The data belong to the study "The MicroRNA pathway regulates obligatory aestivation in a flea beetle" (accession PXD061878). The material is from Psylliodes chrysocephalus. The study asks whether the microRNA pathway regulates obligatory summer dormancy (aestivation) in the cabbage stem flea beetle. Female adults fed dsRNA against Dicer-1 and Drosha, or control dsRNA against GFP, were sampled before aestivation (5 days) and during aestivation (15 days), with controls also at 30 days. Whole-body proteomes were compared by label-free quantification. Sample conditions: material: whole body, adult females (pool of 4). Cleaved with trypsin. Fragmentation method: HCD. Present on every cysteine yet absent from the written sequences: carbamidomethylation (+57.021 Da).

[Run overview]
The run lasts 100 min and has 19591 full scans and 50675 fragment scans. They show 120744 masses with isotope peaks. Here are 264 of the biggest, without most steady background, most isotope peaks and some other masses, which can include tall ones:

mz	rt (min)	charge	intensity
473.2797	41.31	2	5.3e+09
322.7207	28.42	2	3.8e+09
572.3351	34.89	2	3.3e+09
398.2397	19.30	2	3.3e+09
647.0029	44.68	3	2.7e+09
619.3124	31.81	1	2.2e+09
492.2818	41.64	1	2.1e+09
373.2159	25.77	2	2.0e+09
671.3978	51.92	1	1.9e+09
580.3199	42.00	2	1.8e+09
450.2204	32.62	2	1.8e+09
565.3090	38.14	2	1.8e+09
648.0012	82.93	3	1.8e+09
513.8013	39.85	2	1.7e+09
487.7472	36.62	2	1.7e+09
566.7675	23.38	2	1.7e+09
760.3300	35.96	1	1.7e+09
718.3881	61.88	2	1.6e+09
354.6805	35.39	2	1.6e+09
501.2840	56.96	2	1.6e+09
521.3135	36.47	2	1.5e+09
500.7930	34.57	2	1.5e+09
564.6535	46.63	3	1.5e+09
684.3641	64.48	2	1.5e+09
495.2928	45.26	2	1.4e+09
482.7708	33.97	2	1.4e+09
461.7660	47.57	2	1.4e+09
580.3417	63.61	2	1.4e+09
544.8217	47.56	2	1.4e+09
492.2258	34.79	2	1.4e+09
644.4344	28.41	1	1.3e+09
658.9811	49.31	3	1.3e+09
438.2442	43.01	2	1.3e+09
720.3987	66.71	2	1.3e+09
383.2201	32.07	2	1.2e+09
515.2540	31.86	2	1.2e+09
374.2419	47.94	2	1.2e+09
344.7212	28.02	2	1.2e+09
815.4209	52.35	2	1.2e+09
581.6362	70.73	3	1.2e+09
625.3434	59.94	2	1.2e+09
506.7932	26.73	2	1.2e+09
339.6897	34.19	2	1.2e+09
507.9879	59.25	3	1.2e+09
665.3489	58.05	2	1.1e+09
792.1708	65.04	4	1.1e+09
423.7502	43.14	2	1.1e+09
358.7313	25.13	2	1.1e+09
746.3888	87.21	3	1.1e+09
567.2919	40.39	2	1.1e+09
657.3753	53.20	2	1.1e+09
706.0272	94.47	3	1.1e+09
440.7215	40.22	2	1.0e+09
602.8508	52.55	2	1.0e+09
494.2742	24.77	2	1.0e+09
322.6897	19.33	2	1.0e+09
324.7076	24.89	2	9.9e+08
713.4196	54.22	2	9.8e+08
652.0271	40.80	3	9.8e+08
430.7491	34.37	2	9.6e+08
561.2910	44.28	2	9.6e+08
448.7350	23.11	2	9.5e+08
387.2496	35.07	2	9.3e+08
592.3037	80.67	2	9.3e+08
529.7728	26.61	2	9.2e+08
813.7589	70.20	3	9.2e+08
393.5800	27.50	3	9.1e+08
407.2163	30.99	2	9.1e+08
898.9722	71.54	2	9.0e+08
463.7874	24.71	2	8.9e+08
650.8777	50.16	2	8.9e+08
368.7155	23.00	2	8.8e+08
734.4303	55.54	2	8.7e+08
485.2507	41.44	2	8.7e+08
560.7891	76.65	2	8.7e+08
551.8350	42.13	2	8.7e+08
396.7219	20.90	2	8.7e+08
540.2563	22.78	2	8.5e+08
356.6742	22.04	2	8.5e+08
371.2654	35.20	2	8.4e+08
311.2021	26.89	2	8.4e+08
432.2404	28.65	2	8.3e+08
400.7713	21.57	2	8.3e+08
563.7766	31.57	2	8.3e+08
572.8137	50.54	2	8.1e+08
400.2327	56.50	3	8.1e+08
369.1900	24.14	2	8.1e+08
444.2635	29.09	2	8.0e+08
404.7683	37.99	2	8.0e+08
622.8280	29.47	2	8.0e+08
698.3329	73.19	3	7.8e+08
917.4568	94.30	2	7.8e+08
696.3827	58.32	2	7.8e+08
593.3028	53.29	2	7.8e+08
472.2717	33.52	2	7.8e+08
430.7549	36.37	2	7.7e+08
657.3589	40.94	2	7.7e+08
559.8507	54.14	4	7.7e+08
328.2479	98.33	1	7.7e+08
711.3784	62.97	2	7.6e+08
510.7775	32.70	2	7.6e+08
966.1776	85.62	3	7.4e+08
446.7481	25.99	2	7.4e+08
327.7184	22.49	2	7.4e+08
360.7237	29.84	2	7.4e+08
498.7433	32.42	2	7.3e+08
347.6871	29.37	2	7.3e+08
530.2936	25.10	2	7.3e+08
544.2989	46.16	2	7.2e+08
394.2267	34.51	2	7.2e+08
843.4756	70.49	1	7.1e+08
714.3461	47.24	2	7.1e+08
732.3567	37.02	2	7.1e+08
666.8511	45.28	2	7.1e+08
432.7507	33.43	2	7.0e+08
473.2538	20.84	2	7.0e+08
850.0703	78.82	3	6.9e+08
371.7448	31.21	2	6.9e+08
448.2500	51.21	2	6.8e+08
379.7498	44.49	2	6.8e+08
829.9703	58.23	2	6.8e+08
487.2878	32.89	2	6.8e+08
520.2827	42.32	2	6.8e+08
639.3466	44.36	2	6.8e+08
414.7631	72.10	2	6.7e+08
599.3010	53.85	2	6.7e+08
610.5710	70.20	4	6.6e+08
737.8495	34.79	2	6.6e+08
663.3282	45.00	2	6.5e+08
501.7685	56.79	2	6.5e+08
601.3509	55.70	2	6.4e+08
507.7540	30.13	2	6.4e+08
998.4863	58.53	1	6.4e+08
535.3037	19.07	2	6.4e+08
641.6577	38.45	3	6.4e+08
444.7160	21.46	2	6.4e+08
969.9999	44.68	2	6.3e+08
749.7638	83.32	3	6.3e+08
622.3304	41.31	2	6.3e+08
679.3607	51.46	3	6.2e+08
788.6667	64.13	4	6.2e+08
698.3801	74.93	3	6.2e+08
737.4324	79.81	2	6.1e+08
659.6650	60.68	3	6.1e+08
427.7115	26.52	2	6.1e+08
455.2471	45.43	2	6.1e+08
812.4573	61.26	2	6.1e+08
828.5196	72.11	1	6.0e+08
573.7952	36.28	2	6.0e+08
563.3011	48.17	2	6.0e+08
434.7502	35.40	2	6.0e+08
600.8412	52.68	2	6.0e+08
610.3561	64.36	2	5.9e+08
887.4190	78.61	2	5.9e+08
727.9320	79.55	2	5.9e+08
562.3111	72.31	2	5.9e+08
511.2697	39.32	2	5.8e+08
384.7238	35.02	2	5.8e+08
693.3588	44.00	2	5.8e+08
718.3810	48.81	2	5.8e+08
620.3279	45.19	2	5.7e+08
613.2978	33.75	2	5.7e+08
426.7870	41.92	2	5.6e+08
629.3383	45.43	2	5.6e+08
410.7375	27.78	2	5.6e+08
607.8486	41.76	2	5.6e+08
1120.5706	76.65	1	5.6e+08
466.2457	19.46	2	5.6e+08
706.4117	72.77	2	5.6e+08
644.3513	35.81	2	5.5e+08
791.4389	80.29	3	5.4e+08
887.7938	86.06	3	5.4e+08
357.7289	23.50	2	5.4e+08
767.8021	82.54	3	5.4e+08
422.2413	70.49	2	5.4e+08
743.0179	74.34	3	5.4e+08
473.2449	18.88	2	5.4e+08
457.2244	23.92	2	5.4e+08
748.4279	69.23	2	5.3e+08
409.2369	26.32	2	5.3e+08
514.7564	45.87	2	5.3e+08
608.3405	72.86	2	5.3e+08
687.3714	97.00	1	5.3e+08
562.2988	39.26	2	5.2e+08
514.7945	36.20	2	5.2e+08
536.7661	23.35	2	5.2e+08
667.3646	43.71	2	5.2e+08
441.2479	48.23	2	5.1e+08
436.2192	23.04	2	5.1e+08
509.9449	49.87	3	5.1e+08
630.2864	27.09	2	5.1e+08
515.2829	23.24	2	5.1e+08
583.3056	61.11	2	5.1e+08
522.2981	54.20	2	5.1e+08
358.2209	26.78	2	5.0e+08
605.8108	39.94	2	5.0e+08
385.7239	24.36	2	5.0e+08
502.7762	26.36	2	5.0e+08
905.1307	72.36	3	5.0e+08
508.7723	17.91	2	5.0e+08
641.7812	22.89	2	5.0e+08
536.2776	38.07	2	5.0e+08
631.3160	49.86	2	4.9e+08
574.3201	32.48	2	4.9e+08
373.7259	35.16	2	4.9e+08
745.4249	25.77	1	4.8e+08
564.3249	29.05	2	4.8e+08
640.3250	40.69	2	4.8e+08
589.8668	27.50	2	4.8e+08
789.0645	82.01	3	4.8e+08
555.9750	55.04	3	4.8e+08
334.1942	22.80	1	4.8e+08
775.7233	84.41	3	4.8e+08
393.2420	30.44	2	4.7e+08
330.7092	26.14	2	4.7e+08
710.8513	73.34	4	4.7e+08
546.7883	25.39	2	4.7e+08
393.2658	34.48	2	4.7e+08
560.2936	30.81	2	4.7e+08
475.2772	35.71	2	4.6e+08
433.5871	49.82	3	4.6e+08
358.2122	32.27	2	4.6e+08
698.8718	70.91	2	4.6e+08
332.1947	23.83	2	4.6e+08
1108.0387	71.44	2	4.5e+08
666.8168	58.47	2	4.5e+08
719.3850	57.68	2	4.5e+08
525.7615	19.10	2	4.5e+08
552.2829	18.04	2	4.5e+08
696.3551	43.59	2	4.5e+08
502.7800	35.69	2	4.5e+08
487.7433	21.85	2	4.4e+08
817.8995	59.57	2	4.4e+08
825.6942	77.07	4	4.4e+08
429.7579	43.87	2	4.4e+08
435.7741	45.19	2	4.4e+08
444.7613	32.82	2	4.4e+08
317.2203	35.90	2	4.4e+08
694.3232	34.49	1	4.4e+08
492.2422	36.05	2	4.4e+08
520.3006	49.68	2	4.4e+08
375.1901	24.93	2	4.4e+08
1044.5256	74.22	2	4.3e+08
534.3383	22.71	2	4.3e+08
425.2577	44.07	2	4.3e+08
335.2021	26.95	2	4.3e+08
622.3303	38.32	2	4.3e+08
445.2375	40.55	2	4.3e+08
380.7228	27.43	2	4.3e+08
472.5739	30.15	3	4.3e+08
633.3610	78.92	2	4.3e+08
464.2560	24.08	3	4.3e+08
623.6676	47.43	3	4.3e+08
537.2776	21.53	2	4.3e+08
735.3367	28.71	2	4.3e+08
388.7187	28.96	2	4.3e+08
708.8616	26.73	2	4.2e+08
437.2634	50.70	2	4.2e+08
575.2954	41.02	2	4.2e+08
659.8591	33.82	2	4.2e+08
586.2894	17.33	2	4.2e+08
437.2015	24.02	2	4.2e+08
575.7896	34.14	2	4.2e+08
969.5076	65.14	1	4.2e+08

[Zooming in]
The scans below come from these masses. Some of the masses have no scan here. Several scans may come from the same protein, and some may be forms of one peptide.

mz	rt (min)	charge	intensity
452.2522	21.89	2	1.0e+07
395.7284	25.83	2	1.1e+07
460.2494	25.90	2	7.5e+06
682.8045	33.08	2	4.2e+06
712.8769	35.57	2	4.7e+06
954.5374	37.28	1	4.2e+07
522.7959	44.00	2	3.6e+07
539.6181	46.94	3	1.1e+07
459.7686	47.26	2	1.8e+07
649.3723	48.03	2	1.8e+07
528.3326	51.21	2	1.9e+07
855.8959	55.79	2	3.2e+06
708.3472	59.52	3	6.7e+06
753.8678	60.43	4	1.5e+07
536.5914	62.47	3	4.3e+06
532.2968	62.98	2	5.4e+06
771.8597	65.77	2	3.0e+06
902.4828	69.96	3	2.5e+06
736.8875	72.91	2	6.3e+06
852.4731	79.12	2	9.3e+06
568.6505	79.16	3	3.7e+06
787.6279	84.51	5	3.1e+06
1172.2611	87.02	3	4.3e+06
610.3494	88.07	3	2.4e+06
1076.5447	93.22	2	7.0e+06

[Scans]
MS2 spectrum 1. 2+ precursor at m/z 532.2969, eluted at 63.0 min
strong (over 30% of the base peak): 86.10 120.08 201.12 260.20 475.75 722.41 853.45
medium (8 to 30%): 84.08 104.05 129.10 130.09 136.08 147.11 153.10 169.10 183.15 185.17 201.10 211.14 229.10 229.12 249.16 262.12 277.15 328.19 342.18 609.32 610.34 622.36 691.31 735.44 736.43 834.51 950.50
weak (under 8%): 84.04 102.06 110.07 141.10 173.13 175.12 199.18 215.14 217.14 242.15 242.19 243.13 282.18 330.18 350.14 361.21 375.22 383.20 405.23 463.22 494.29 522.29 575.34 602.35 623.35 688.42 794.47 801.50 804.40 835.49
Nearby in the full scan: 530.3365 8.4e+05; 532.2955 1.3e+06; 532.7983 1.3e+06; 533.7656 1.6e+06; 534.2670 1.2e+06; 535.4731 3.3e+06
Match: LPMISFDLK
P(correct): 0.99
From: Tyrosine-protein phosphatase non-receptor type 23 (PSYICH_LOCUS8391, A0A9P0GFG3)
Interpreted peaks:
* 147.11 = y1
* 260.20 = y2
* 375.22 = y3
* 522.29 = y4
* 609.32 = y5
* 722.41 = y6
* 853.45 = y7
* 950.50 = y8
* 475.75 = y8 2+
* 211.14 = b2
* 342.18 = b3
* 804.40 = b7
* 129.10 = y1-H2O
* 130.09 = y1-NH3
* 242.19 = y2-H2O
* 183.15 = a2
* 173.13 = internal IS-CO
* 201.10 = internal PM-CO
* 201.12 = internal IS
* 229.10 = internal PM
* 229.12 = internal DL
* 350.14 = internal SFD
* 463.22 = internal ISFD
* 691.31 = internal PMISFD
* 84.08 = Imm-K-NH3
* 86.10 = Imm-L/I
* 104.05 = Imm-M
* 120.08 = Imm-F

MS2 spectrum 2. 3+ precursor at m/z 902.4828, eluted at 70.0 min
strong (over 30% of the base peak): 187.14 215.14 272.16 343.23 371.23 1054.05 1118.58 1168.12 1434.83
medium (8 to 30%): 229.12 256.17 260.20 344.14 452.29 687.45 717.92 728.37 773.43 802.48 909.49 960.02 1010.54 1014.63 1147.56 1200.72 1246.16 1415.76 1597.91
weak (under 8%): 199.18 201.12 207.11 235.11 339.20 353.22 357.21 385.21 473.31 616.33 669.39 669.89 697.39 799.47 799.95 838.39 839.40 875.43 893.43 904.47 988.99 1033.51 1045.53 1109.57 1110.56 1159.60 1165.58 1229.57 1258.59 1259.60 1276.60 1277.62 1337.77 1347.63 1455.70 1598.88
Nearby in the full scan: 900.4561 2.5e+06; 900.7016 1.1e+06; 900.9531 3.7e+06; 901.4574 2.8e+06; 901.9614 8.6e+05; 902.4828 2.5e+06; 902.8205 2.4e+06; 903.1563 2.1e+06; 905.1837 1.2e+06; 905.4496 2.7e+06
Match: TIGVVESTTGYYPHSVLVDTINVLK
P(correct): 0.99
From: Uncharacterized protein (PSYICH_LOCUS4182, A0A9P0CP72)
Interpreted peaks:
* 260.20 = y2
* 473.31 = y4
* 687.45 = y6
* 802.48 = y7
* 1014.63 = y9
* 1200.72 = y11
* 1337.77 = y12
* 669.39 = y12 2+
* 1434.83 = y13
* 717.92 = y13 2+
* 1597.91 = y14
* 909.49 = y16 2+
* 960.02 = y17 2+
* 1010.54 = y18 2+
* 1054.05 = y19 2+
* 1118.58 = y20 2+
* 1168.12 = y21 2+
* 1246.16 = y23 2+
* 215.14 = b2
* 272.16 = b3
* 371.23 = b4
* 1045.53 = y19-NH3 2+
* 1109.57 = y20-H2O 2+
* 1159.60 = y21-NH3 2+
* 353.22 = b4-H2O
* 452.29 = b5-H2O
* 1165.58 = b22-NH3 2+
* 187.14 = a2
* 343.23 = a4
* 201.12 = internal VE-CO
* 229.12 = internal VE
* 256.17 = internal GVV
* 385.21 = internal GVVE
* 669.89 = y12 2+ 13C

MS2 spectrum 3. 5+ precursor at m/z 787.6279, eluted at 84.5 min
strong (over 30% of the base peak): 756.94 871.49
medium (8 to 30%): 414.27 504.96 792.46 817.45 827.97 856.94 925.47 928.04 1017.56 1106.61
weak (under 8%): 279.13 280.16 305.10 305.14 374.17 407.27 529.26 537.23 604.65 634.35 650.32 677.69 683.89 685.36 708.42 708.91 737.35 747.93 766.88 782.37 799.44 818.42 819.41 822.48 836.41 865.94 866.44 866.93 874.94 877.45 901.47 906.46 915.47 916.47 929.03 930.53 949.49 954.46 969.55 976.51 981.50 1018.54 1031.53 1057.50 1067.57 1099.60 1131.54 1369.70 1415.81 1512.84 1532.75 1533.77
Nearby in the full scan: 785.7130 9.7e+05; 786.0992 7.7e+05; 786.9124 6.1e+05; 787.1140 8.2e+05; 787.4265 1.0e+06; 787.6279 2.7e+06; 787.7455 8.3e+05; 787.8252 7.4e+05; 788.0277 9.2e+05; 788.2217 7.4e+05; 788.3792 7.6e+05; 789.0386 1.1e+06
Match: FTPEFYLSVLEKYYPTVISAAPPLVHFLSAHPAVK via the M+2 peak
P(correct): 0.90
From: Uncharacterized protein (PSYICH_LOCUS9438, A0A9P0GGM8)
Interpreted peaks:
* 414.27 = y4
* 822.48 = y8
* 969.55 = y9
* 1106.61 = y10
* 1415.81 = y13
* 708.42 = y13 2+
* 756.94 = y14 2+
* 504.96 = y14 3+
* 792.46 = y15 2+
* 827.97 = y16 2+
* 871.49 = y17 2+
* 928.04 = y18 2+
* 747.93 = y14-H2O 2+
* 374.17 = internal PEF
* 407.27 = internal PPLV
* 537.23 = internal PEFY
* 650.32 = internal PEFYL
* 737.35 = internal PEFYLS

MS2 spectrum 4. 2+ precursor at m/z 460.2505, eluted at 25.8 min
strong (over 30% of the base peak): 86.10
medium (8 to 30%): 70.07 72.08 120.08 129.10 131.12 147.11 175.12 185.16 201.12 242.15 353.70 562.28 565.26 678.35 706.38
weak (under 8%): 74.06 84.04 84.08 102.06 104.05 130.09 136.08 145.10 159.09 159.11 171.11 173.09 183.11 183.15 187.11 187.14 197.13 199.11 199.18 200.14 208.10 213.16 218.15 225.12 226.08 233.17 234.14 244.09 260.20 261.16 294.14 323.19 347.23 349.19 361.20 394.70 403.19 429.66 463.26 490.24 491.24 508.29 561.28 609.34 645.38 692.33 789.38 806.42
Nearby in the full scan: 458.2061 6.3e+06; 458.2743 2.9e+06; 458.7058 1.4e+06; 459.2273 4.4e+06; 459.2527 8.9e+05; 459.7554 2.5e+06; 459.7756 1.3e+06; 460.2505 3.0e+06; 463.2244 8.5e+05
Match: LQLSEMAK
P(correct): 0.99
From: EF-hand domain-containing protein (PSYICH_LOCUS15127, A0A9P0D7R5)
Interpreted peaks:
* 147.11 = y1
* 218.15 = y2
* 349.19 = y3
* 565.26 = y5
* 678.35 = y6
* 242.15 = b2
* 129.10 = y1-H2O
* 130.09 = y1-NH3
* 200.14 = y2-H2O
* 201.12 = y2-NH3
* 789.38 = y7-NH3
* 394.70 = y7-H2O 2+
* 225.12 = b2-NH3
* 84.04 = Imm-E-H2O
* 84.08 = Imm-K-NH3
* 86.10 = Imm-L/I
* 102.06 = Imm-E
* 104.05 = Imm-M

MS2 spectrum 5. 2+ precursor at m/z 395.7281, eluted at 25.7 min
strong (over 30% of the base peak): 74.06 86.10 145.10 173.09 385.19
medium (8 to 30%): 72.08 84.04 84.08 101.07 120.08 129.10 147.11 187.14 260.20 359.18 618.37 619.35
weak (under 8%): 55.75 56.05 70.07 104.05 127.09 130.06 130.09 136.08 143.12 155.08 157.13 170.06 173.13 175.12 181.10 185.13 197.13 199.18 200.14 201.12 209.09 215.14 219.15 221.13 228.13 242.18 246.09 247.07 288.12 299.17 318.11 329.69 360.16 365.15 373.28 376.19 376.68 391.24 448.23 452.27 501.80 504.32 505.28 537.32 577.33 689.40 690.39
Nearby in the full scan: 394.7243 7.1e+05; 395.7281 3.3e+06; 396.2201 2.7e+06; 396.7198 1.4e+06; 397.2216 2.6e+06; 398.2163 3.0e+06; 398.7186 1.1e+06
Match: TALNMLK
P(correct): 0.99
From: Uncharacterized protein (PSYICH_LOCUS9438, A0A9P0GGM8)
Interpreted peaks:
* 147.11 = y1
* 260.20 = y2
* 391.24 = y3
* 505.28 = y4
* 618.37 = y5
* 689.40 = y6
* 173.09 = b2
* 129.10 = y1-H2O
* 130.09 = y1-NH3
* 242.18 = y2-H2O
* 155.08 = b2-H2O
* 74.06 = a1
* 145.10 = a2
* 157.13 = internal AL-CO
* 185.13 = internal AL
* 200.14 = internal LN-CO
* 228.13 = internal LN
* 246.09 = internal NM
* 299.17 = internal ALN
* 359.18 = internal LNM
* 84.08 = Imm-K-NH3
* 86.10 = Imm-L/I
* 104.05 = Imm-M
Likely also present: TADMLLK (2+, m/z 396.22): b3 288.12, y3 373.28, y4 504.32, y5 619.35, y6 690.39

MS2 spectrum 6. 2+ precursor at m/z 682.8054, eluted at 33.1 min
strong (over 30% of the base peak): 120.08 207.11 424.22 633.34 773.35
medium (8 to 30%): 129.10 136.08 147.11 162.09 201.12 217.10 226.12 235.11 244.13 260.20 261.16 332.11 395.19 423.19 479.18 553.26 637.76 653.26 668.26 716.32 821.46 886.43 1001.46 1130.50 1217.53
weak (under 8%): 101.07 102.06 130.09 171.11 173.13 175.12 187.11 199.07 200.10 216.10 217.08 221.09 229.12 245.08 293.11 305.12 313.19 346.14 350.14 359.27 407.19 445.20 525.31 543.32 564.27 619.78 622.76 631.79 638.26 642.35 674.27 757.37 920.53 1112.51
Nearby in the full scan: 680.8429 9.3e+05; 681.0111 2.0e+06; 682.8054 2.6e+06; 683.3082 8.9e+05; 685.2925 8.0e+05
Match: FSEDLGYEYNK
P(correct): 0.99
From: Uncharacterized protein (PSYICH_LOCUS4182, A0A9P0CP72)
Interpreted peaks:
* 147.11 = y1
* 261.16 = y2
* 424.22 = y3
* 553.26 = y4
* 773.35 = y6
* 886.43 = y7
* 1001.46 = y8
* 1130.50 = y9
* 1217.53 = y10
* 235.11 = b2
* 479.18 = b4
* 129.10 = y1-H2O
* 130.09 = y1-NH3
* 244.13 = y2-NH3
* 407.19 = y3-NH3
* 217.10 = b2-H2O
* 346.14 = b3-H2O
* 207.11 = a2
* 171.11 = internal LG
* 201.12 = internal DL-CO
* 221.09 = internal GY
* 229.12 = internal DL
* 245.08 = internal ED
* 293.11 = internal YE
* 332.11 = internal SED
* 350.14 = internal GYE
* 102.06 = Imm-E
* 120.08 = Imm-F
* 136.08 = Imm-Y

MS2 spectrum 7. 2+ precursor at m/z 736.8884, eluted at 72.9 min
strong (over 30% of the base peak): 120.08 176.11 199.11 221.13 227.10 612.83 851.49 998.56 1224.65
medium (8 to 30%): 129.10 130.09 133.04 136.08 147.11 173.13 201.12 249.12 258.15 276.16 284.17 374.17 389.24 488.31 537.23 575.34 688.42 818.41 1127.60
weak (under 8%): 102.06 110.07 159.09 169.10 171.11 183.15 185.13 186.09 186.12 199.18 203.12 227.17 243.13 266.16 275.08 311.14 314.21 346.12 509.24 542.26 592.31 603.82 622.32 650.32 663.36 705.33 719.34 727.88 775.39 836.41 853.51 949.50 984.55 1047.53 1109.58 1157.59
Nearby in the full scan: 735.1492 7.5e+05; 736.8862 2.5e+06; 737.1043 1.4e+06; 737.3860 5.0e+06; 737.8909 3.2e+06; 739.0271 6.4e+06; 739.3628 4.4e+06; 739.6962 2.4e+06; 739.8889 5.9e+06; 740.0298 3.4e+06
Match: FTPEFYLSVLEK
P(correct): 0.99
From: Uncharacterized protein (PSYICH_LOCUS9438, A0A9P0GGM8)
Interpreted peaks:
* 147.11 = y1
* 276.16 = y2
* 389.24 = y3
* 488.31 = y4
* 575.34 = y5
* 688.42 = y6
* 851.49 = y7
* 998.56 = y8
* 1127.60 = y9
* 1224.65 = y10
* 612.83 = y10 2+
* 663.36 = y11 2+
* 249.12 = b2
* 129.10 = y1-H2O
* 130.09 = y1-NH3
* 258.15 = y2-H2O
* 1109.58 = y9-H2O
* 603.82 = y10-H2O 2+
* 221.13 = a2
* 727.88 = prec-H2O 2+
* 171.11 = internal TP-CO
* 173.13 = internal LS-CO
* 199.11 = internal TP
* 201.12 = internal LS
* 227.10 = internal PE
* 243.13 = internal LE
* 311.14 = internal FY
* 374.17 = internal PEF
* 537.23 = internal PEFY
* 650.32 = internal PEFYL
* 102.06 = Imm-E
* 120.08 = Imm-F
* 136.08 = Imm-Y

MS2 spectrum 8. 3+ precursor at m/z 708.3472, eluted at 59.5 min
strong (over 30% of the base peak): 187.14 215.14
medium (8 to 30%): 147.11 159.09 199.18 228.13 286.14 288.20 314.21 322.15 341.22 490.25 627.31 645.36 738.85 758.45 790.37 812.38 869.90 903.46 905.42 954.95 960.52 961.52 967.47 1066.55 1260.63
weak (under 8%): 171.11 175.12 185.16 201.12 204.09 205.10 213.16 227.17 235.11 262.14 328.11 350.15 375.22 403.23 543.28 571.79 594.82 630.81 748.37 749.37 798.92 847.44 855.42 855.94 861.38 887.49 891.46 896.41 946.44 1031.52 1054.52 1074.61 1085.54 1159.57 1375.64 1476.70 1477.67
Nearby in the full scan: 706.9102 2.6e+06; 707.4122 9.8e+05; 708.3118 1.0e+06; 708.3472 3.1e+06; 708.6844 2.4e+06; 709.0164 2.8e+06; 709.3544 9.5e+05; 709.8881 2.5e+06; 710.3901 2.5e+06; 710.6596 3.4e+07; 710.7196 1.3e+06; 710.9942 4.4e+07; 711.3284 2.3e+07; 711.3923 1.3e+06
Match: TLVADFTDTQQIYHDLDK
P(correct): 0.99
From: Uncharacterized protein (PSYICH_LOCUS4182, A0A9P0CP72)
Interpreted peaks:
* 147.11 = y1
* 262.14 = y2
* 375.22 = y3
* 490.25 = y4
* 627.31 = y5
* 790.37 = y6
* 903.46 = y7
* 1031.52 = y8
* 1159.57 = y9
* 1260.63 = y10
* 630.81 = y10 2+
* 1375.64 = y11
* 1476.70 = y12
* 738.85 = y12 2+
* 812.38 = y13 2+
* 869.90 = y14 2+
* 905.42 = y15 2+
* 954.95 = y16 2+
* 215.14 = b2
* 314.21 = b3
* 861.38 = y14-NH3 2+
* 896.41 = y15-H2O 2+
* 946.44 = b9-H2O
* 187.14 = a2
* 171.11 = internal VA
* 185.16 = internal LV-CO
* 213.16 = internal LV
* 286.14 = internal VAD

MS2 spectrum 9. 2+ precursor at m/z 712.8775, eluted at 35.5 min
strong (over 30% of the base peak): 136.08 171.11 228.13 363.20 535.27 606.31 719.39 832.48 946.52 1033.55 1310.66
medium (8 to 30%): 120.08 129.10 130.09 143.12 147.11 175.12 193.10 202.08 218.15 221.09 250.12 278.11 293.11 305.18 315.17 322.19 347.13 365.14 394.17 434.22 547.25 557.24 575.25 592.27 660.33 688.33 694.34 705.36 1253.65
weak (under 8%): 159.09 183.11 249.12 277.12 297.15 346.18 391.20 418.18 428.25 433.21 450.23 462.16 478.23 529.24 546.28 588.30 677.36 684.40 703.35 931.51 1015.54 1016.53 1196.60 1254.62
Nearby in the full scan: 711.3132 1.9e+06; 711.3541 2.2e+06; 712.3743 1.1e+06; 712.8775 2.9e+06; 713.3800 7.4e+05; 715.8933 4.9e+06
Match: IGGYSNLIATESAK via the M+1 peak
P(correct): 0.99
From: Uncharacterized protein (PSYICH_LOCUS9438, A0A9P0GGM8)
Interpreted peaks:
* 147.11 = y1
* 218.15 = y2
* 305.18 = y3
* 434.22 = y4
* 535.27 = y5
* 606.31 = y6
* 719.39 = y7
* 832.48 = y8
* 946.52 = y9
* 1033.55 = y10
* 1196.60 = y11
* 1253.65 = y12
* 1310.66 = y13
* 171.11 = b2
* 228.13 = b3
* 391.20 = b4
* 478.23 = b5
* 592.27 = b6
* 705.36 = b7
* 129.10 = y1-H2O
* 130.09 = y1-NH3
* 588.30 = y6-H2O
* 1015.54 = y10-H2O
* 1016.53 = y10-NH3
* 575.25 = b6-NH3
* 688.33 = b7-NH3
* 143.12 = a2
* 363.20 = a4
* 677.36 = a7
* 193.10 = internal GY-CO
* 202.08 = internal SN
* 221.09 = internal GY
* 278.11 = internal GGY
* 297.15 = internal SNL-H2O
* 315.17 = internal SNL
* 347.13 = internal YSN-H2O
* 365.14 = internal YSN
* 428.25 = internal SNLI
* 136.08 = Imm-Y

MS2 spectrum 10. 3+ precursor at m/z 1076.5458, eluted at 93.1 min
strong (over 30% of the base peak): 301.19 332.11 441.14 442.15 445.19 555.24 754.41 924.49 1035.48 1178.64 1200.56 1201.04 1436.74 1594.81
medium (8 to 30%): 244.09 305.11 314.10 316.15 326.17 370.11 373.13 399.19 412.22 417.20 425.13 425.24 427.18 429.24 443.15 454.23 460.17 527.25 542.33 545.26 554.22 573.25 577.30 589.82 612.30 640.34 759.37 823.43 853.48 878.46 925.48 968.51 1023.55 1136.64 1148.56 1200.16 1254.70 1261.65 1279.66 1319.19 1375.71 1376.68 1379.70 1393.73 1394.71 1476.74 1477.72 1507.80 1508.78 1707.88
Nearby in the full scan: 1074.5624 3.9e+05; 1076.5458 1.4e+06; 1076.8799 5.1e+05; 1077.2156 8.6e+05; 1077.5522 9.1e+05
Match: QDESIPQGTIDFFELINTPIDVPDLQPGK via the M+1 peak
P(correct): 0.70
Other possibilities: QDESIPQGTIDFFELIN[+0.9840]TPIDVPDLQPGK 0.20
A deamidated peptide is hard to tell from a heavier isotope of the unmodified one.
From: Uncharacterized protein (PSYICH_LOCUS9438, A0A9P0GGM8)
Interpreted peaks (top candidate):
* 301.19 = y3
* 429.24 = y4
* 542.33 = y5
* 754.41 = y7
* 853.48 = y8
* 968.51 = y9
* 1178.64 = y11
* 589.82 = y11 2+
* 640.34 = y12 2+
* 1393.73 = y13
* 244.09 = b2
* 373.13 = b3
* 460.17 = b4
* 573.25 = b5
* 412.22 = y4-NH3
* 1375.71 = y13-H2O
* 1319.19 = y24-NH3 2+
* 442.15 = b4-H2O
* 443.15 = b4-NH3
* 555.24 = b5-H2O
* 545.26 = a5
* 314.10 = internal DES-H2O
* 326.17 = internal PID
* 332.11 = internal DES
* 425.24 = internal PIDV
* 445.19 = internal DESI
* 454.23 = internal PDLQ
* 612.30 = internal PQGTID

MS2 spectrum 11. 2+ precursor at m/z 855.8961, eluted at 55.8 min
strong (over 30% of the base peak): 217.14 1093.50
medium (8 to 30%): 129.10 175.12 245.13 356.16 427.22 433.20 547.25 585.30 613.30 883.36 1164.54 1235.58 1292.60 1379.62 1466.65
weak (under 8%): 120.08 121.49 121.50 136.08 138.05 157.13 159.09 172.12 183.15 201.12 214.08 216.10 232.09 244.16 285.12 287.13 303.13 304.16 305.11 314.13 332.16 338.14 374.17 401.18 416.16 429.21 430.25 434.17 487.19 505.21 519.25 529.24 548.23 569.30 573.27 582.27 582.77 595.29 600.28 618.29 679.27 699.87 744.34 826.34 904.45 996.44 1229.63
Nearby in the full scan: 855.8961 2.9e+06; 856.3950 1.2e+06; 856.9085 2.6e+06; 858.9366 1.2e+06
Match: MLSSGAAPLGFMDEER
P(correct): 0.99
From: Uncharacterized protein (PSYICH_LOCUS9438, A0A9P0GGM8)
Interpreted peaks:
* 175.12 = y1
* 304.16 = y2
* 433.20 = y3
* 548.23 = y4
* 679.27 = y5
* 826.34 = y6
* 883.36 = y7
* 996.44 = y8
* 1093.50 = y9
* 1164.54 = y10
* 582.77 = y10 2+
* 1235.58 = y11
* 1292.60 = y12
* 1379.62 = y13
* 1466.65 = y14
* 245.13 = b2
* 332.16 = b3
* 547.25 = b6
* 618.29 = b7
* 287.13 = y2-NH3
* 401.18 = b4-H2O
* 529.24 = b6-H2O
* 600.28 = b7-H2O
* 217.14 = a2
* 201.12 = internal LS
* 214.08 = internal SSG-H2O
* 216.10 = internal SGA
* 232.09 = internal SSG
* 303.13 = internal SSGA
* 120.08 = Imm-F

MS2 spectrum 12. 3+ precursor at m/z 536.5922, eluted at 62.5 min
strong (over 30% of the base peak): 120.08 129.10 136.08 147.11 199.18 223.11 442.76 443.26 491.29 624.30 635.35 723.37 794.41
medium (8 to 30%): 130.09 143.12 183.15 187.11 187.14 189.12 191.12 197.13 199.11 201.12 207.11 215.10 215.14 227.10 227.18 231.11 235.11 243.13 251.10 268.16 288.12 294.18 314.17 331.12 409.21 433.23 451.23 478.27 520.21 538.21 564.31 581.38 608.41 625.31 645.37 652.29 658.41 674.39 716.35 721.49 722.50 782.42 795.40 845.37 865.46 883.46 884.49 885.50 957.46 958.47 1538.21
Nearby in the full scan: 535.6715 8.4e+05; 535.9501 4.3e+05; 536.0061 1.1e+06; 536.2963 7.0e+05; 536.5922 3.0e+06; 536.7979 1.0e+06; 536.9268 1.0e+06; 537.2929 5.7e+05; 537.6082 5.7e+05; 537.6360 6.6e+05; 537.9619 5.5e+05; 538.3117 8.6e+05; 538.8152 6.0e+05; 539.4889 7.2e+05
Match: SYADTIYAVSQDFK
P(correct): 0.99
From: 3-hydroxyacyl-CoA dehydrogenase (PSYICH_LOCUS10169, A0A9P0D389)
Interpreted peaks:
* 147.11 = y1
* 294.18 = y2
* 409.21 = y3
* 624.30 = y5
* 723.37 = y6
* 794.41 = y7
* 957.46 = y8
* 251.10 = b2
* 538.21 = b5
* 129.10 = y1-H2O
* 130.09 = y1-NH3
* 520.21 = b5-H2O
* 223.11 = a2
* 288.12 = internal ADT
* 331.12 = internal SQD
* 120.08 = Imm-F
* 136.08 = Imm-Y

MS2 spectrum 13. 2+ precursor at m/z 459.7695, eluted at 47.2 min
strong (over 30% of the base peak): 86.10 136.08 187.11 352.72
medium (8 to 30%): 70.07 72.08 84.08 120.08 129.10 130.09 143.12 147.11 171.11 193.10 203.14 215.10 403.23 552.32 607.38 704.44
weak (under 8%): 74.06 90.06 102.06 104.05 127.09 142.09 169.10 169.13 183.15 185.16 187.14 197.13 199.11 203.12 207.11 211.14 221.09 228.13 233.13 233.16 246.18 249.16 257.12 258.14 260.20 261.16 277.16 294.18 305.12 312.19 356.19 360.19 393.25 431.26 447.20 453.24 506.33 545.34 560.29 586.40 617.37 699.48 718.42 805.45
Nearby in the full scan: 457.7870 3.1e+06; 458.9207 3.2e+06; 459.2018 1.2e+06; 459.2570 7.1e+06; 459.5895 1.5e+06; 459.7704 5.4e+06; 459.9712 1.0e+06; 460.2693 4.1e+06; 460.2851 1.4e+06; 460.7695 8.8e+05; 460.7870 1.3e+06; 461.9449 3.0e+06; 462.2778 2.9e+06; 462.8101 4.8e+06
Match: DVPTIFVK
P(correct): 0.95
From: Uncharacterized protein (PSYICH_LOCUS9438, A0A9P0GGM8)
Interpreted peaks:
* 147.11 = y1
* 246.18 = y2
* 393.25 = y3
* 506.33 = y4
* 607.38 = y5
* 704.44 = y6
* 352.72 = y6 2+
* 215.10 = b2
* 129.10 = y1-H2O
* 130.09 = y1-NH3
* 187.11 = a2
* 169.13 = internal VP-CO
* 171.11 = internal PT-CO
* 197.13 = internal VP
* 199.11 = internal PT
* 233.16 = internal IF-CO
* 261.16 = internal IF
* 294.18 = internal PTI-H2O
* 312.19 = internal PTI
* 70.07 = Imm-P
* 72.08 = Imm-V
* 74.06 = Imm-T
* 84.08 = Imm-K-NH3
* 86.10 = Imm-L/I
* 120.08 = Imm-F

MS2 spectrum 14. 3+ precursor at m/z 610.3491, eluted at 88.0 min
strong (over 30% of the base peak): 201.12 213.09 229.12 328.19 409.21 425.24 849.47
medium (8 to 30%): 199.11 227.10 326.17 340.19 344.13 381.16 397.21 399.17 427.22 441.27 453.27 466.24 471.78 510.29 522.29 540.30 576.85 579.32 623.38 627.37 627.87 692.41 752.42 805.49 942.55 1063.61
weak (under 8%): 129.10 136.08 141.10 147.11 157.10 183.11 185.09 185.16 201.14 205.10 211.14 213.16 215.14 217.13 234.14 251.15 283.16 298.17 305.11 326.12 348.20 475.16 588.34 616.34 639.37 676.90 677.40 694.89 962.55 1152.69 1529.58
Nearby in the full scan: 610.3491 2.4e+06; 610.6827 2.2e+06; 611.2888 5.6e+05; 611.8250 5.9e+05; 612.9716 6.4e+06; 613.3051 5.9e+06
Match: no confident match

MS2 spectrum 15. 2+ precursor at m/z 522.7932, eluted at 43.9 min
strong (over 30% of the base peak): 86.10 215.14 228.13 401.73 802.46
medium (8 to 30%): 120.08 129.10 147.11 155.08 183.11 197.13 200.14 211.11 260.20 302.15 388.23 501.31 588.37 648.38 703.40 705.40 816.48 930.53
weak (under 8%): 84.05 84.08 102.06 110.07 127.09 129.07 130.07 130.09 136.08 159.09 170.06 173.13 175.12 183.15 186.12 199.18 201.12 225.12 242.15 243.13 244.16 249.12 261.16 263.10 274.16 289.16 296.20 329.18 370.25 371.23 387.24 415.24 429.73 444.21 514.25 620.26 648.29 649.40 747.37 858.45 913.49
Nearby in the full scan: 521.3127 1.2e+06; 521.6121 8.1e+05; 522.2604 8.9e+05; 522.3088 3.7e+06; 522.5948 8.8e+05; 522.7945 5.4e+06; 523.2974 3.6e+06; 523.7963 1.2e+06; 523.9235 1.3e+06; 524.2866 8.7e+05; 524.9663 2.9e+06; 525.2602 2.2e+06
Match: EIPGFIVNR
P(correct): 0.95
From: 3-hydroxyacyl-CoA dehydrogenase (PSYICH_LOCUS10169, A0A9P0D389)
Interpreted peaks:
* 175.12 = y1
* 289.16 = y2
* 388.23 = y3
* 501.31 = y4
* 648.38 = y5
* 705.40 = y6
* 802.46 = y7
* 401.73 = y7 2+
* 243.13 = b2
* 225.12 = b2-H2O
* 102.06 = a1
* 215.14 = a2
* 127.09 = internal PG-CO
* 155.08 = internal PG
* 261.16 = internal FI
* 302.15 = internal PGF
* 415.24 = internal IPGF
* 84.05 = Imm-E-H2O
* 86.10 = Imm-L/I
* 120.08 = Imm-F
Likely also present: INLDSIQLK (2+, m/z 522.31): y1 147.11, b2 228.13, y2 260.20, y5 588.37, y6 703.40, y7 816.48, y8 930.53

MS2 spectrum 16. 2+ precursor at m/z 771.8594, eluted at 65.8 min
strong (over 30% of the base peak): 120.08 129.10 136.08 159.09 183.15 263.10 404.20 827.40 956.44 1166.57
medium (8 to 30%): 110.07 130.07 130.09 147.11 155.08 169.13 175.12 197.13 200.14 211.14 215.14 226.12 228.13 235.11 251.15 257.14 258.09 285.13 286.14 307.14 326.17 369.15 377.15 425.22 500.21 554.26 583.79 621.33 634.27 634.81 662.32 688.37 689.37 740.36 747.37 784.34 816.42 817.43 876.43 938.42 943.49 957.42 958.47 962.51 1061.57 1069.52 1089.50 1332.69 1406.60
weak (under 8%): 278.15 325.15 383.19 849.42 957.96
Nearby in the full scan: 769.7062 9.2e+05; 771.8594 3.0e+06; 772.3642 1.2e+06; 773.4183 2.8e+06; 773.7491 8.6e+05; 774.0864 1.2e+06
Match: FDNPLESSVEFMK
P(correct): 0.99
From: EF-hand domain-containing protein (PSYICH_LOCUS15127, A0A9P0D7R5)
Interpreted peaks:
* 147.11 = y1
* 278.15 = y2
* 425.22 = y3
* 554.26 = y4
* 740.36 = y6
* 827.40 = y7
* 956.44 = y8
* 1069.52 = y9
* 1166.57 = y10
* 583.79 = y10 2+
* 263.10 = b2
* 377.15 = b3
* 129.10 = y1-H2O
* 130.09 = y1-NH3
* 938.42 = y8-H2O
* 235.11 = a2
* 120.08 = Imm-F

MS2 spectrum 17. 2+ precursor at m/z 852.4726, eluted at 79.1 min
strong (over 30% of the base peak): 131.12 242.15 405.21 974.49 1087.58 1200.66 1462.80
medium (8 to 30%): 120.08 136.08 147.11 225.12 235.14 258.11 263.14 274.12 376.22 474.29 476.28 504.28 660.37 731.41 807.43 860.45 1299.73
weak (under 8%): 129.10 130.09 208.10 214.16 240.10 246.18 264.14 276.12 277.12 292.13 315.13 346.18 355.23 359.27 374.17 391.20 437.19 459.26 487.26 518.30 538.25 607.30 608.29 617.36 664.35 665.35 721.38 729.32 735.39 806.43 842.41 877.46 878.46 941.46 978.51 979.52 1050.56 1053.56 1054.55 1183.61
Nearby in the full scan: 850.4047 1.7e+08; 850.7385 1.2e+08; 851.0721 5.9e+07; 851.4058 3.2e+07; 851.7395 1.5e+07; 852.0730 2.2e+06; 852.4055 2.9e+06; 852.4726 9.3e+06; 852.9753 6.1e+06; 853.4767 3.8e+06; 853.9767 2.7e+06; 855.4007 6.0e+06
Match: LQYVLLNEAWDLVK
P(correct): 0.99
From: 3-hydroxyacyl-CoA dehydrogenase (PSYICH_LOCUS10169, A0A9P0D389)
Interpreted peaks:
* 147.11 = y1
* 246.18 = y2
* 359.27 = y3
* 474.29 = y4
* 660.37 = y5
* 731.41 = y6
* 860.45 = y7
* 974.49 = y8
* 1087.58 = y9
* 1200.66 = y10
* 1299.73 = y11
* 1462.80 = y12
* 242.15 = b2
* 405.21 = b3
* 504.28 = b4
* 617.36 = b5
* 129.10 = y1-H2O
* 130.09 = y1-NH3
* 225.12 = b2-NH3
* 487.26 = b4-NH3
* 214.16 = a2
* 235.14 = internal YV-CO
* 263.14 = internal YV
* 264.14 = internal QY-CO
* 292.13 = internal QY
* 315.13 = internal NEA
* 376.22 = internal YVL
* 391.20 = internal QYV
* 136.08 = Imm-Y

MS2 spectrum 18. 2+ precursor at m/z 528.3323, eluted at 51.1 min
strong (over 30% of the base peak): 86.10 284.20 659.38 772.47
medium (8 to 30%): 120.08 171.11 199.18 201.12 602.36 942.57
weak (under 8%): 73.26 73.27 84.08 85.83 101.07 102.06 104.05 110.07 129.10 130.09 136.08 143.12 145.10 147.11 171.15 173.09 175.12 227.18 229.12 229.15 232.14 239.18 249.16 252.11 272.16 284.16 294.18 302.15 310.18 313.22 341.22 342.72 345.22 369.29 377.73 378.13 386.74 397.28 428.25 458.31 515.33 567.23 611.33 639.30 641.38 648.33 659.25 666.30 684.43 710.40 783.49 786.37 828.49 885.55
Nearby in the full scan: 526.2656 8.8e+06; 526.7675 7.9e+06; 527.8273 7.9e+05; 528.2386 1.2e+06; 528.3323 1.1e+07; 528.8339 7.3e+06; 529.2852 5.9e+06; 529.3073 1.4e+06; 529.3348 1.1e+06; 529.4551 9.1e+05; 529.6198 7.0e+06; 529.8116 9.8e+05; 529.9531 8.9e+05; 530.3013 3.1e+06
Match: IGIIGSGLIGR
P(correct): 0.99
From: 3-hydroxyacyl-CoA dehydrogenase (PSYICH_LOCUS10169, A0A9P0D389)
Interpreted peaks:
* 175.12 = y1
* 232.14 = y2
* 345.22 = y3
* 458.31 = y4
* 515.33 = y5
* 602.36 = y6
* 659.38 = y7
* 772.47 = y8
* 386.74 = y8 2+
* 885.55 = y9
* 942.57 = y10
* 171.11 = b2
* 284.20 = b3
* 397.28 = b4
* 641.38 = y7-H2O
* 377.73 = y8-H2O 2+
* 143.12 = a2
* 369.29 = a4
* 199.18 = internal II-CO
* 227.18 = internal II
* 341.22 = internal GIIG
* 86.10 = Imm-L/I

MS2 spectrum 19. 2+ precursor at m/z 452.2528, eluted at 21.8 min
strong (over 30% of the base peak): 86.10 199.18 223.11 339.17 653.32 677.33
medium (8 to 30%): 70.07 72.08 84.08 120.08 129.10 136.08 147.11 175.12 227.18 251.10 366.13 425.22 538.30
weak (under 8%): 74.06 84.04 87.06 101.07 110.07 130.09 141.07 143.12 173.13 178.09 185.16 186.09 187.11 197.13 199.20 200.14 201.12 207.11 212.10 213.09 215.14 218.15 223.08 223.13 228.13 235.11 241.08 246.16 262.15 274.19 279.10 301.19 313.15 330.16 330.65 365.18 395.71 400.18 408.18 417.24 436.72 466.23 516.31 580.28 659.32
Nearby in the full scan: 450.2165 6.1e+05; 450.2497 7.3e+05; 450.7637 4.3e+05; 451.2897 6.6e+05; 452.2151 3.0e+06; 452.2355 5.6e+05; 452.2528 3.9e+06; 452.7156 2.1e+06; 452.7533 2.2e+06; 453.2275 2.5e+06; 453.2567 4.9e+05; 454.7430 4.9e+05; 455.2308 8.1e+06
Match: LLPNTSMK
P(correct): 0.95
From: Uncharacterized protein (PSYICH_LOCUS9438, A0A9P0GGM8)
Interpreted peaks:
* 147.11 = y1
* 365.18 = y3
* 466.23 = y4
* 580.28 = y5
* 677.33 = y6
* 339.17 = y6 2+
* 395.71 = y7 2+
* 227.18 = b2
* 129.10 = y1-H2O
* 130.09 = y1-NH3
* 659.32 = y6-H2O
* 330.16 = y6-H2O 2+
* 330.65 = y6-NH3 2+
* 199.18 = a2
* 212.10 = internal PN
* 313.15 = internal PNT
* 400.18 = internal PNTS
* 70.07 = Imm-P
* 74.06 = Imm-T
* 84.08 = Imm-K-NH3
* 86.10 = Imm-L/I
* 87.06 = Imm-N
Likely also present: SYDIYSR (2+, m/z 452.21): y1 175.12, b2 251.10, y2 262.15, b3 366.13, y3 425.22, y4 538.30, y5 653.32

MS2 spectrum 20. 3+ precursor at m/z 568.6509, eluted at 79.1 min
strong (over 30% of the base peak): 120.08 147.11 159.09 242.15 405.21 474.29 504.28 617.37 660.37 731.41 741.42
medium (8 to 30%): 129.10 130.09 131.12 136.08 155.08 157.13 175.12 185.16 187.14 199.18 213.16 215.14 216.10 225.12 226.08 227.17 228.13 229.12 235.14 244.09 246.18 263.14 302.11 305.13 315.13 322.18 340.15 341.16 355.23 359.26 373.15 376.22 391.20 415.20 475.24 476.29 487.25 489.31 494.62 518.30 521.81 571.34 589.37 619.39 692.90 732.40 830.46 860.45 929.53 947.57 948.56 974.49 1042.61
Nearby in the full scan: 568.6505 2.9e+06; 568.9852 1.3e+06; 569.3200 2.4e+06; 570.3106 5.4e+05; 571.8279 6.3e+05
The same neutral mass as scan 17, at another charge and at about the same time. Recurring here: that scan's y1, y2, y3, y4, y5, y6, y7 and y8.
Match: LQYVLLNEAWDLVK
P(correct): 0.99
From: 3-hydroxyacyl-CoA dehydrogenase (PSYICH_LOCUS10169, A0A9P0D389)
Interpreted peaks:
* 147.11 = y1
* 246.18 = y2
* 359.26 = y3
* 474.29 = y4
* 660.37 = y5
* 731.41 = y6
* 860.45 = y7
* 974.49 = y8
* 242.15 = b2
* 405.21 = b3
* 504.28 = b4
* 617.37 = b5
* 129.10 = y1-H2O
* 130.09 = y1-NH3
* 322.18 = y5-NH3 2+
* 225.12 = b2-NH3
* 487.25 = b4-NH3
* 476.29 = a4
* 589.37 = a5
* 185.16 = internal VL-CO
* 199.18 = internal LL-CO
* 213.16 = internal VL
* 216.10 = internal NE-CO
* 226.08 = internal NE-H2O
* 227.17 = internal LL
* 228.13 = internal LN
* 229.12 = internal DL
* 235.14 = internal YV-CO
* 244.09 = internal NE
* 263.14 = internal YV
* 302.11 = internal WD
* 315.13 = internal NEA
* 373.15 = internal AWD
* 376.22 = internal YVL
* 391.20 = internal QYV
* 415.20 = internal WDL
* 489.31 = internal YVLL
* 136.08 = Imm-Y
* 159.09 = Imm-W

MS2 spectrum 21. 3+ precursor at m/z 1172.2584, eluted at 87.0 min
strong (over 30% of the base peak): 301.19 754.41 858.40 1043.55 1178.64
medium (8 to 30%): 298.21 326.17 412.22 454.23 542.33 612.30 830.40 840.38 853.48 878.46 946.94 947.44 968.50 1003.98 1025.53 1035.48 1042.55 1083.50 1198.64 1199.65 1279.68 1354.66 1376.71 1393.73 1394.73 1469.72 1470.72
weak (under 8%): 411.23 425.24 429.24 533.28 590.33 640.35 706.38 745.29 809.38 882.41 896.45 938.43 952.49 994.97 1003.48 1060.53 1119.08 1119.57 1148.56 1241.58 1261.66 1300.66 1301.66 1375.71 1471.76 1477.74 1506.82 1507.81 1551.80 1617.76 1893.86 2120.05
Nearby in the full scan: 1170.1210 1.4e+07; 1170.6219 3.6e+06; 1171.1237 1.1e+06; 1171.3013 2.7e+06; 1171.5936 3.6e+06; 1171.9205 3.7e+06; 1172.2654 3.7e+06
Match: ERQDESIPQGTIDFFELINTPIDVPDLQPGK via the M+3 peak
P(correct): 0.95
From: Uncharacterized protein (PSYICH_LOCUS9438, A0A9P0GGM8)
Interpreted peaks:
* 301.19 = y3
* 429.24 = y4
* 542.33 = y5
* 754.41 = y7
* 853.48 = y8
* 968.50 = y9
* 1178.64 = y11
* 1279.68 = y12
* 640.35 = y12 2+
* 1393.73 = y13
* 1506.82 = y14
* 858.40 = b7
* 1083.50 = b9
* 1241.58 = b11
* 1354.66 = b12
* 882.41 = b15 2+
* 946.94 = b16 2+
* 1003.48 = b17 2+
* 411.23 = y4-H2O
* 412.22 = y4-NH3
* 1261.66 = y12-H2O
* 1375.71 = y13-H2O
* 1376.71 = y13-NH3
* 840.38 = b7-H2O
* 938.43 = b8-NH3
* 612.30 = b11-H2O 2+
* 994.97 = b17-NH3 2+
* 830.40 = a7
* 326.17 = internal PID
* 425.24 = internal PIDV
* 454.23 = internal PDLQ
* 947.44 = b16 2+ 13C
* 1394.73 = y13 13C

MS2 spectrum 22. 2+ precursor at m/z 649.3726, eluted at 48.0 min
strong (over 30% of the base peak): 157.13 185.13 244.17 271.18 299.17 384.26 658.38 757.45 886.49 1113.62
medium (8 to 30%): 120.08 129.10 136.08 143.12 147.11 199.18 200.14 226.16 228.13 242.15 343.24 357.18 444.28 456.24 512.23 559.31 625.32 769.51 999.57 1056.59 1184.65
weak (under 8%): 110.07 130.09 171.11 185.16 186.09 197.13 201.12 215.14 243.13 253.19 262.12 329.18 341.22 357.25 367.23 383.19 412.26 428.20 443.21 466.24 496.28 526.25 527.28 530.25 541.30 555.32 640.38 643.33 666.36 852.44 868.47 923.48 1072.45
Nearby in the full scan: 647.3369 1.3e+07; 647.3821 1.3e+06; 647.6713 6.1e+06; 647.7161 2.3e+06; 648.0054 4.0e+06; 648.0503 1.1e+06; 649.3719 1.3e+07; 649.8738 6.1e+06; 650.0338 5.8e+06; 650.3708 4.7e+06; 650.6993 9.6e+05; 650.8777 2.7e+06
Match: LAGGIEVVDSIPK
P(correct): 0.99
From: Uncharacterized protein (PSYICH_LOCUS9438, A0A9P0GGM8)
Interpreted peaks:
* 147.11 = y1
* 244.17 = y2
* 357.25 = y3
* 444.28 = y4
* 559.31 = y5
* 658.38 = y6
* 757.45 = y7
* 886.49 = y8
* 999.57 = y9
* 1056.59 = y10
* 1113.62 = y11
* 1184.65 = y12
* 185.13 = b2
* 242.15 = b3
* 299.17 = b4
* 412.26 = b5
* 541.30 = b6
* 129.10 = y1-H2O
* 130.09 = y1-NH3
* 226.16 = y2-H2O
* 868.47 = y8-H2O
* 923.48 = b10-H2O
* 157.13 = a2
* 271.18 = a4
* 384.26 = a5
* 143.12 = internal GI-CO
* 171.11 = internal GI
* 186.09 = internal AGG
* 201.12 = internal SI
* 215.14 = internal IE-CO
* 228.13 = internal GGI
* 243.13 = internal IE
* 357.18 = internal GGIE
* 443.21 = internal EVVD

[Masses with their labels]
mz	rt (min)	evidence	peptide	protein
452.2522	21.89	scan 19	LLPNTSMK	Uncharacterized protein (A0A9P0GGM8)
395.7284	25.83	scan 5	TALNMLK	Uncharacterized protein (A0A9P0GGM8)
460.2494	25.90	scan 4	LQLSEMAK	EF-hand domain-containing protein (A0A9P0D7R5)
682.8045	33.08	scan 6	FSEDLGYEYNK	Uncharacterized protein (A0A9P0CP72)
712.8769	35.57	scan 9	IGGYSNLIATESAK via the M+1 peak	Uncharacterized protein (A0A9P0GGM8)
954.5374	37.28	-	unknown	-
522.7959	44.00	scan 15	EIPGFIVNR	3-hydroxyacyl-CoA dehydrogenase (A0A9P0D389)
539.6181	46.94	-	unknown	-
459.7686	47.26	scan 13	DVPTIFVK	Uncharacterized protein (A0A9P0GGM8)
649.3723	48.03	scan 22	LAGGIEVVDSIPK	Uncharacterized protein (A0A9P0GGM8)
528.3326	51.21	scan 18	IGIIGSGLIGR	3-hydroxyacyl-CoA dehydrogenase (A0A9P0D389)
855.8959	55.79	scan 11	MLSSGAAPLGFMDEER	Uncharacterized protein (A0A9P0GGM8)
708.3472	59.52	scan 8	TLVADFTDTQQIYHDLDK	Uncharacterized protein (A0A9P0CP72)
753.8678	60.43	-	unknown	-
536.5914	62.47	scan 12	SYADTIYAVSQDFK	3-hydroxyacyl-CoA dehydrogenase (A0A9P0D389)
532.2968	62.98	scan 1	LPMISFDLK	Tyrosine-protein phosphatase non-receptor type 23 (A0A9P0GFG3)
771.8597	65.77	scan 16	FDNPLESSVEFMK	EF-hand domain-containing protein (A0A9P0D7R5)
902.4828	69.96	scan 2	TIGVVESTTGYYPHSVLVDTINVLK	Uncharacterized protein (A0A9P0CP72)
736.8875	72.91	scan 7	FTPEFYLSVLEK	Uncharacterized protein (A0A9P0GGM8)
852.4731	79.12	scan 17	LQYVLLNEAWDLVK	3-hydroxyacyl-CoA dehydrogenase (A0A9P0D389)
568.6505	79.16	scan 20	LQYVLLNEAWDLVK	3-hydroxyacyl-CoA dehydrogenase (A0A9P0D389)
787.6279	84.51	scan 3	FTPEFYLSVLEKYYPTVISAAPPLVHFLSAHPAVK via the M+2 peak	Uncharacterized protein (A0A9P0GGM8)
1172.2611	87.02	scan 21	ERQDESIPQGTIDFFELINTPIDVPDLQPGK via the M+3 peak	Uncharacterized protein (A0A9P0GGM8)
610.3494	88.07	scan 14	unknown	-
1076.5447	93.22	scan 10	QDESIPQGTIDFFELINTPIDVPDLQPGK via the M+1 peak (uncertain)	Uncharacterized protein (A0A9P0GGM8)

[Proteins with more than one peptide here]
- Scans 2, 6 and 8: 3 peptides of Uncharacterized protein (PSYICH_LOCUS4182, A0A9P0CP72). These scans cover residues 107-124, 216-226 and 266-290 of its 318 residues.
- Scans 3, 5, 7, 9, 10, 11, 13, 19, 21 and 22: 10 peptides of Uncharacterized protein (PSYICH_LOCUS9438, A0A9P0GGM8). These scans cover residues 59-72, 165-171, 173-211, 295-329, 338-353, 398-405 and 554-566 of its 586 residues.
- Scans 4 and 16: 2 peptides of EF-hand domain-containing protein (PSYICH_LOCUS15127, A0A9P0D7R5). These scans cover residues 126-138 and 197-204 of its 319 residues.
- Scans 12, 15, 17, 18 and 20: 4 peptides of 3-hydroxyacyl-CoA dehydrogenase (PSYICH_LOCUS10169, A0A9P0D389). These scans cover residues 6-16, 186-208 and 251-264 of its 315 residues.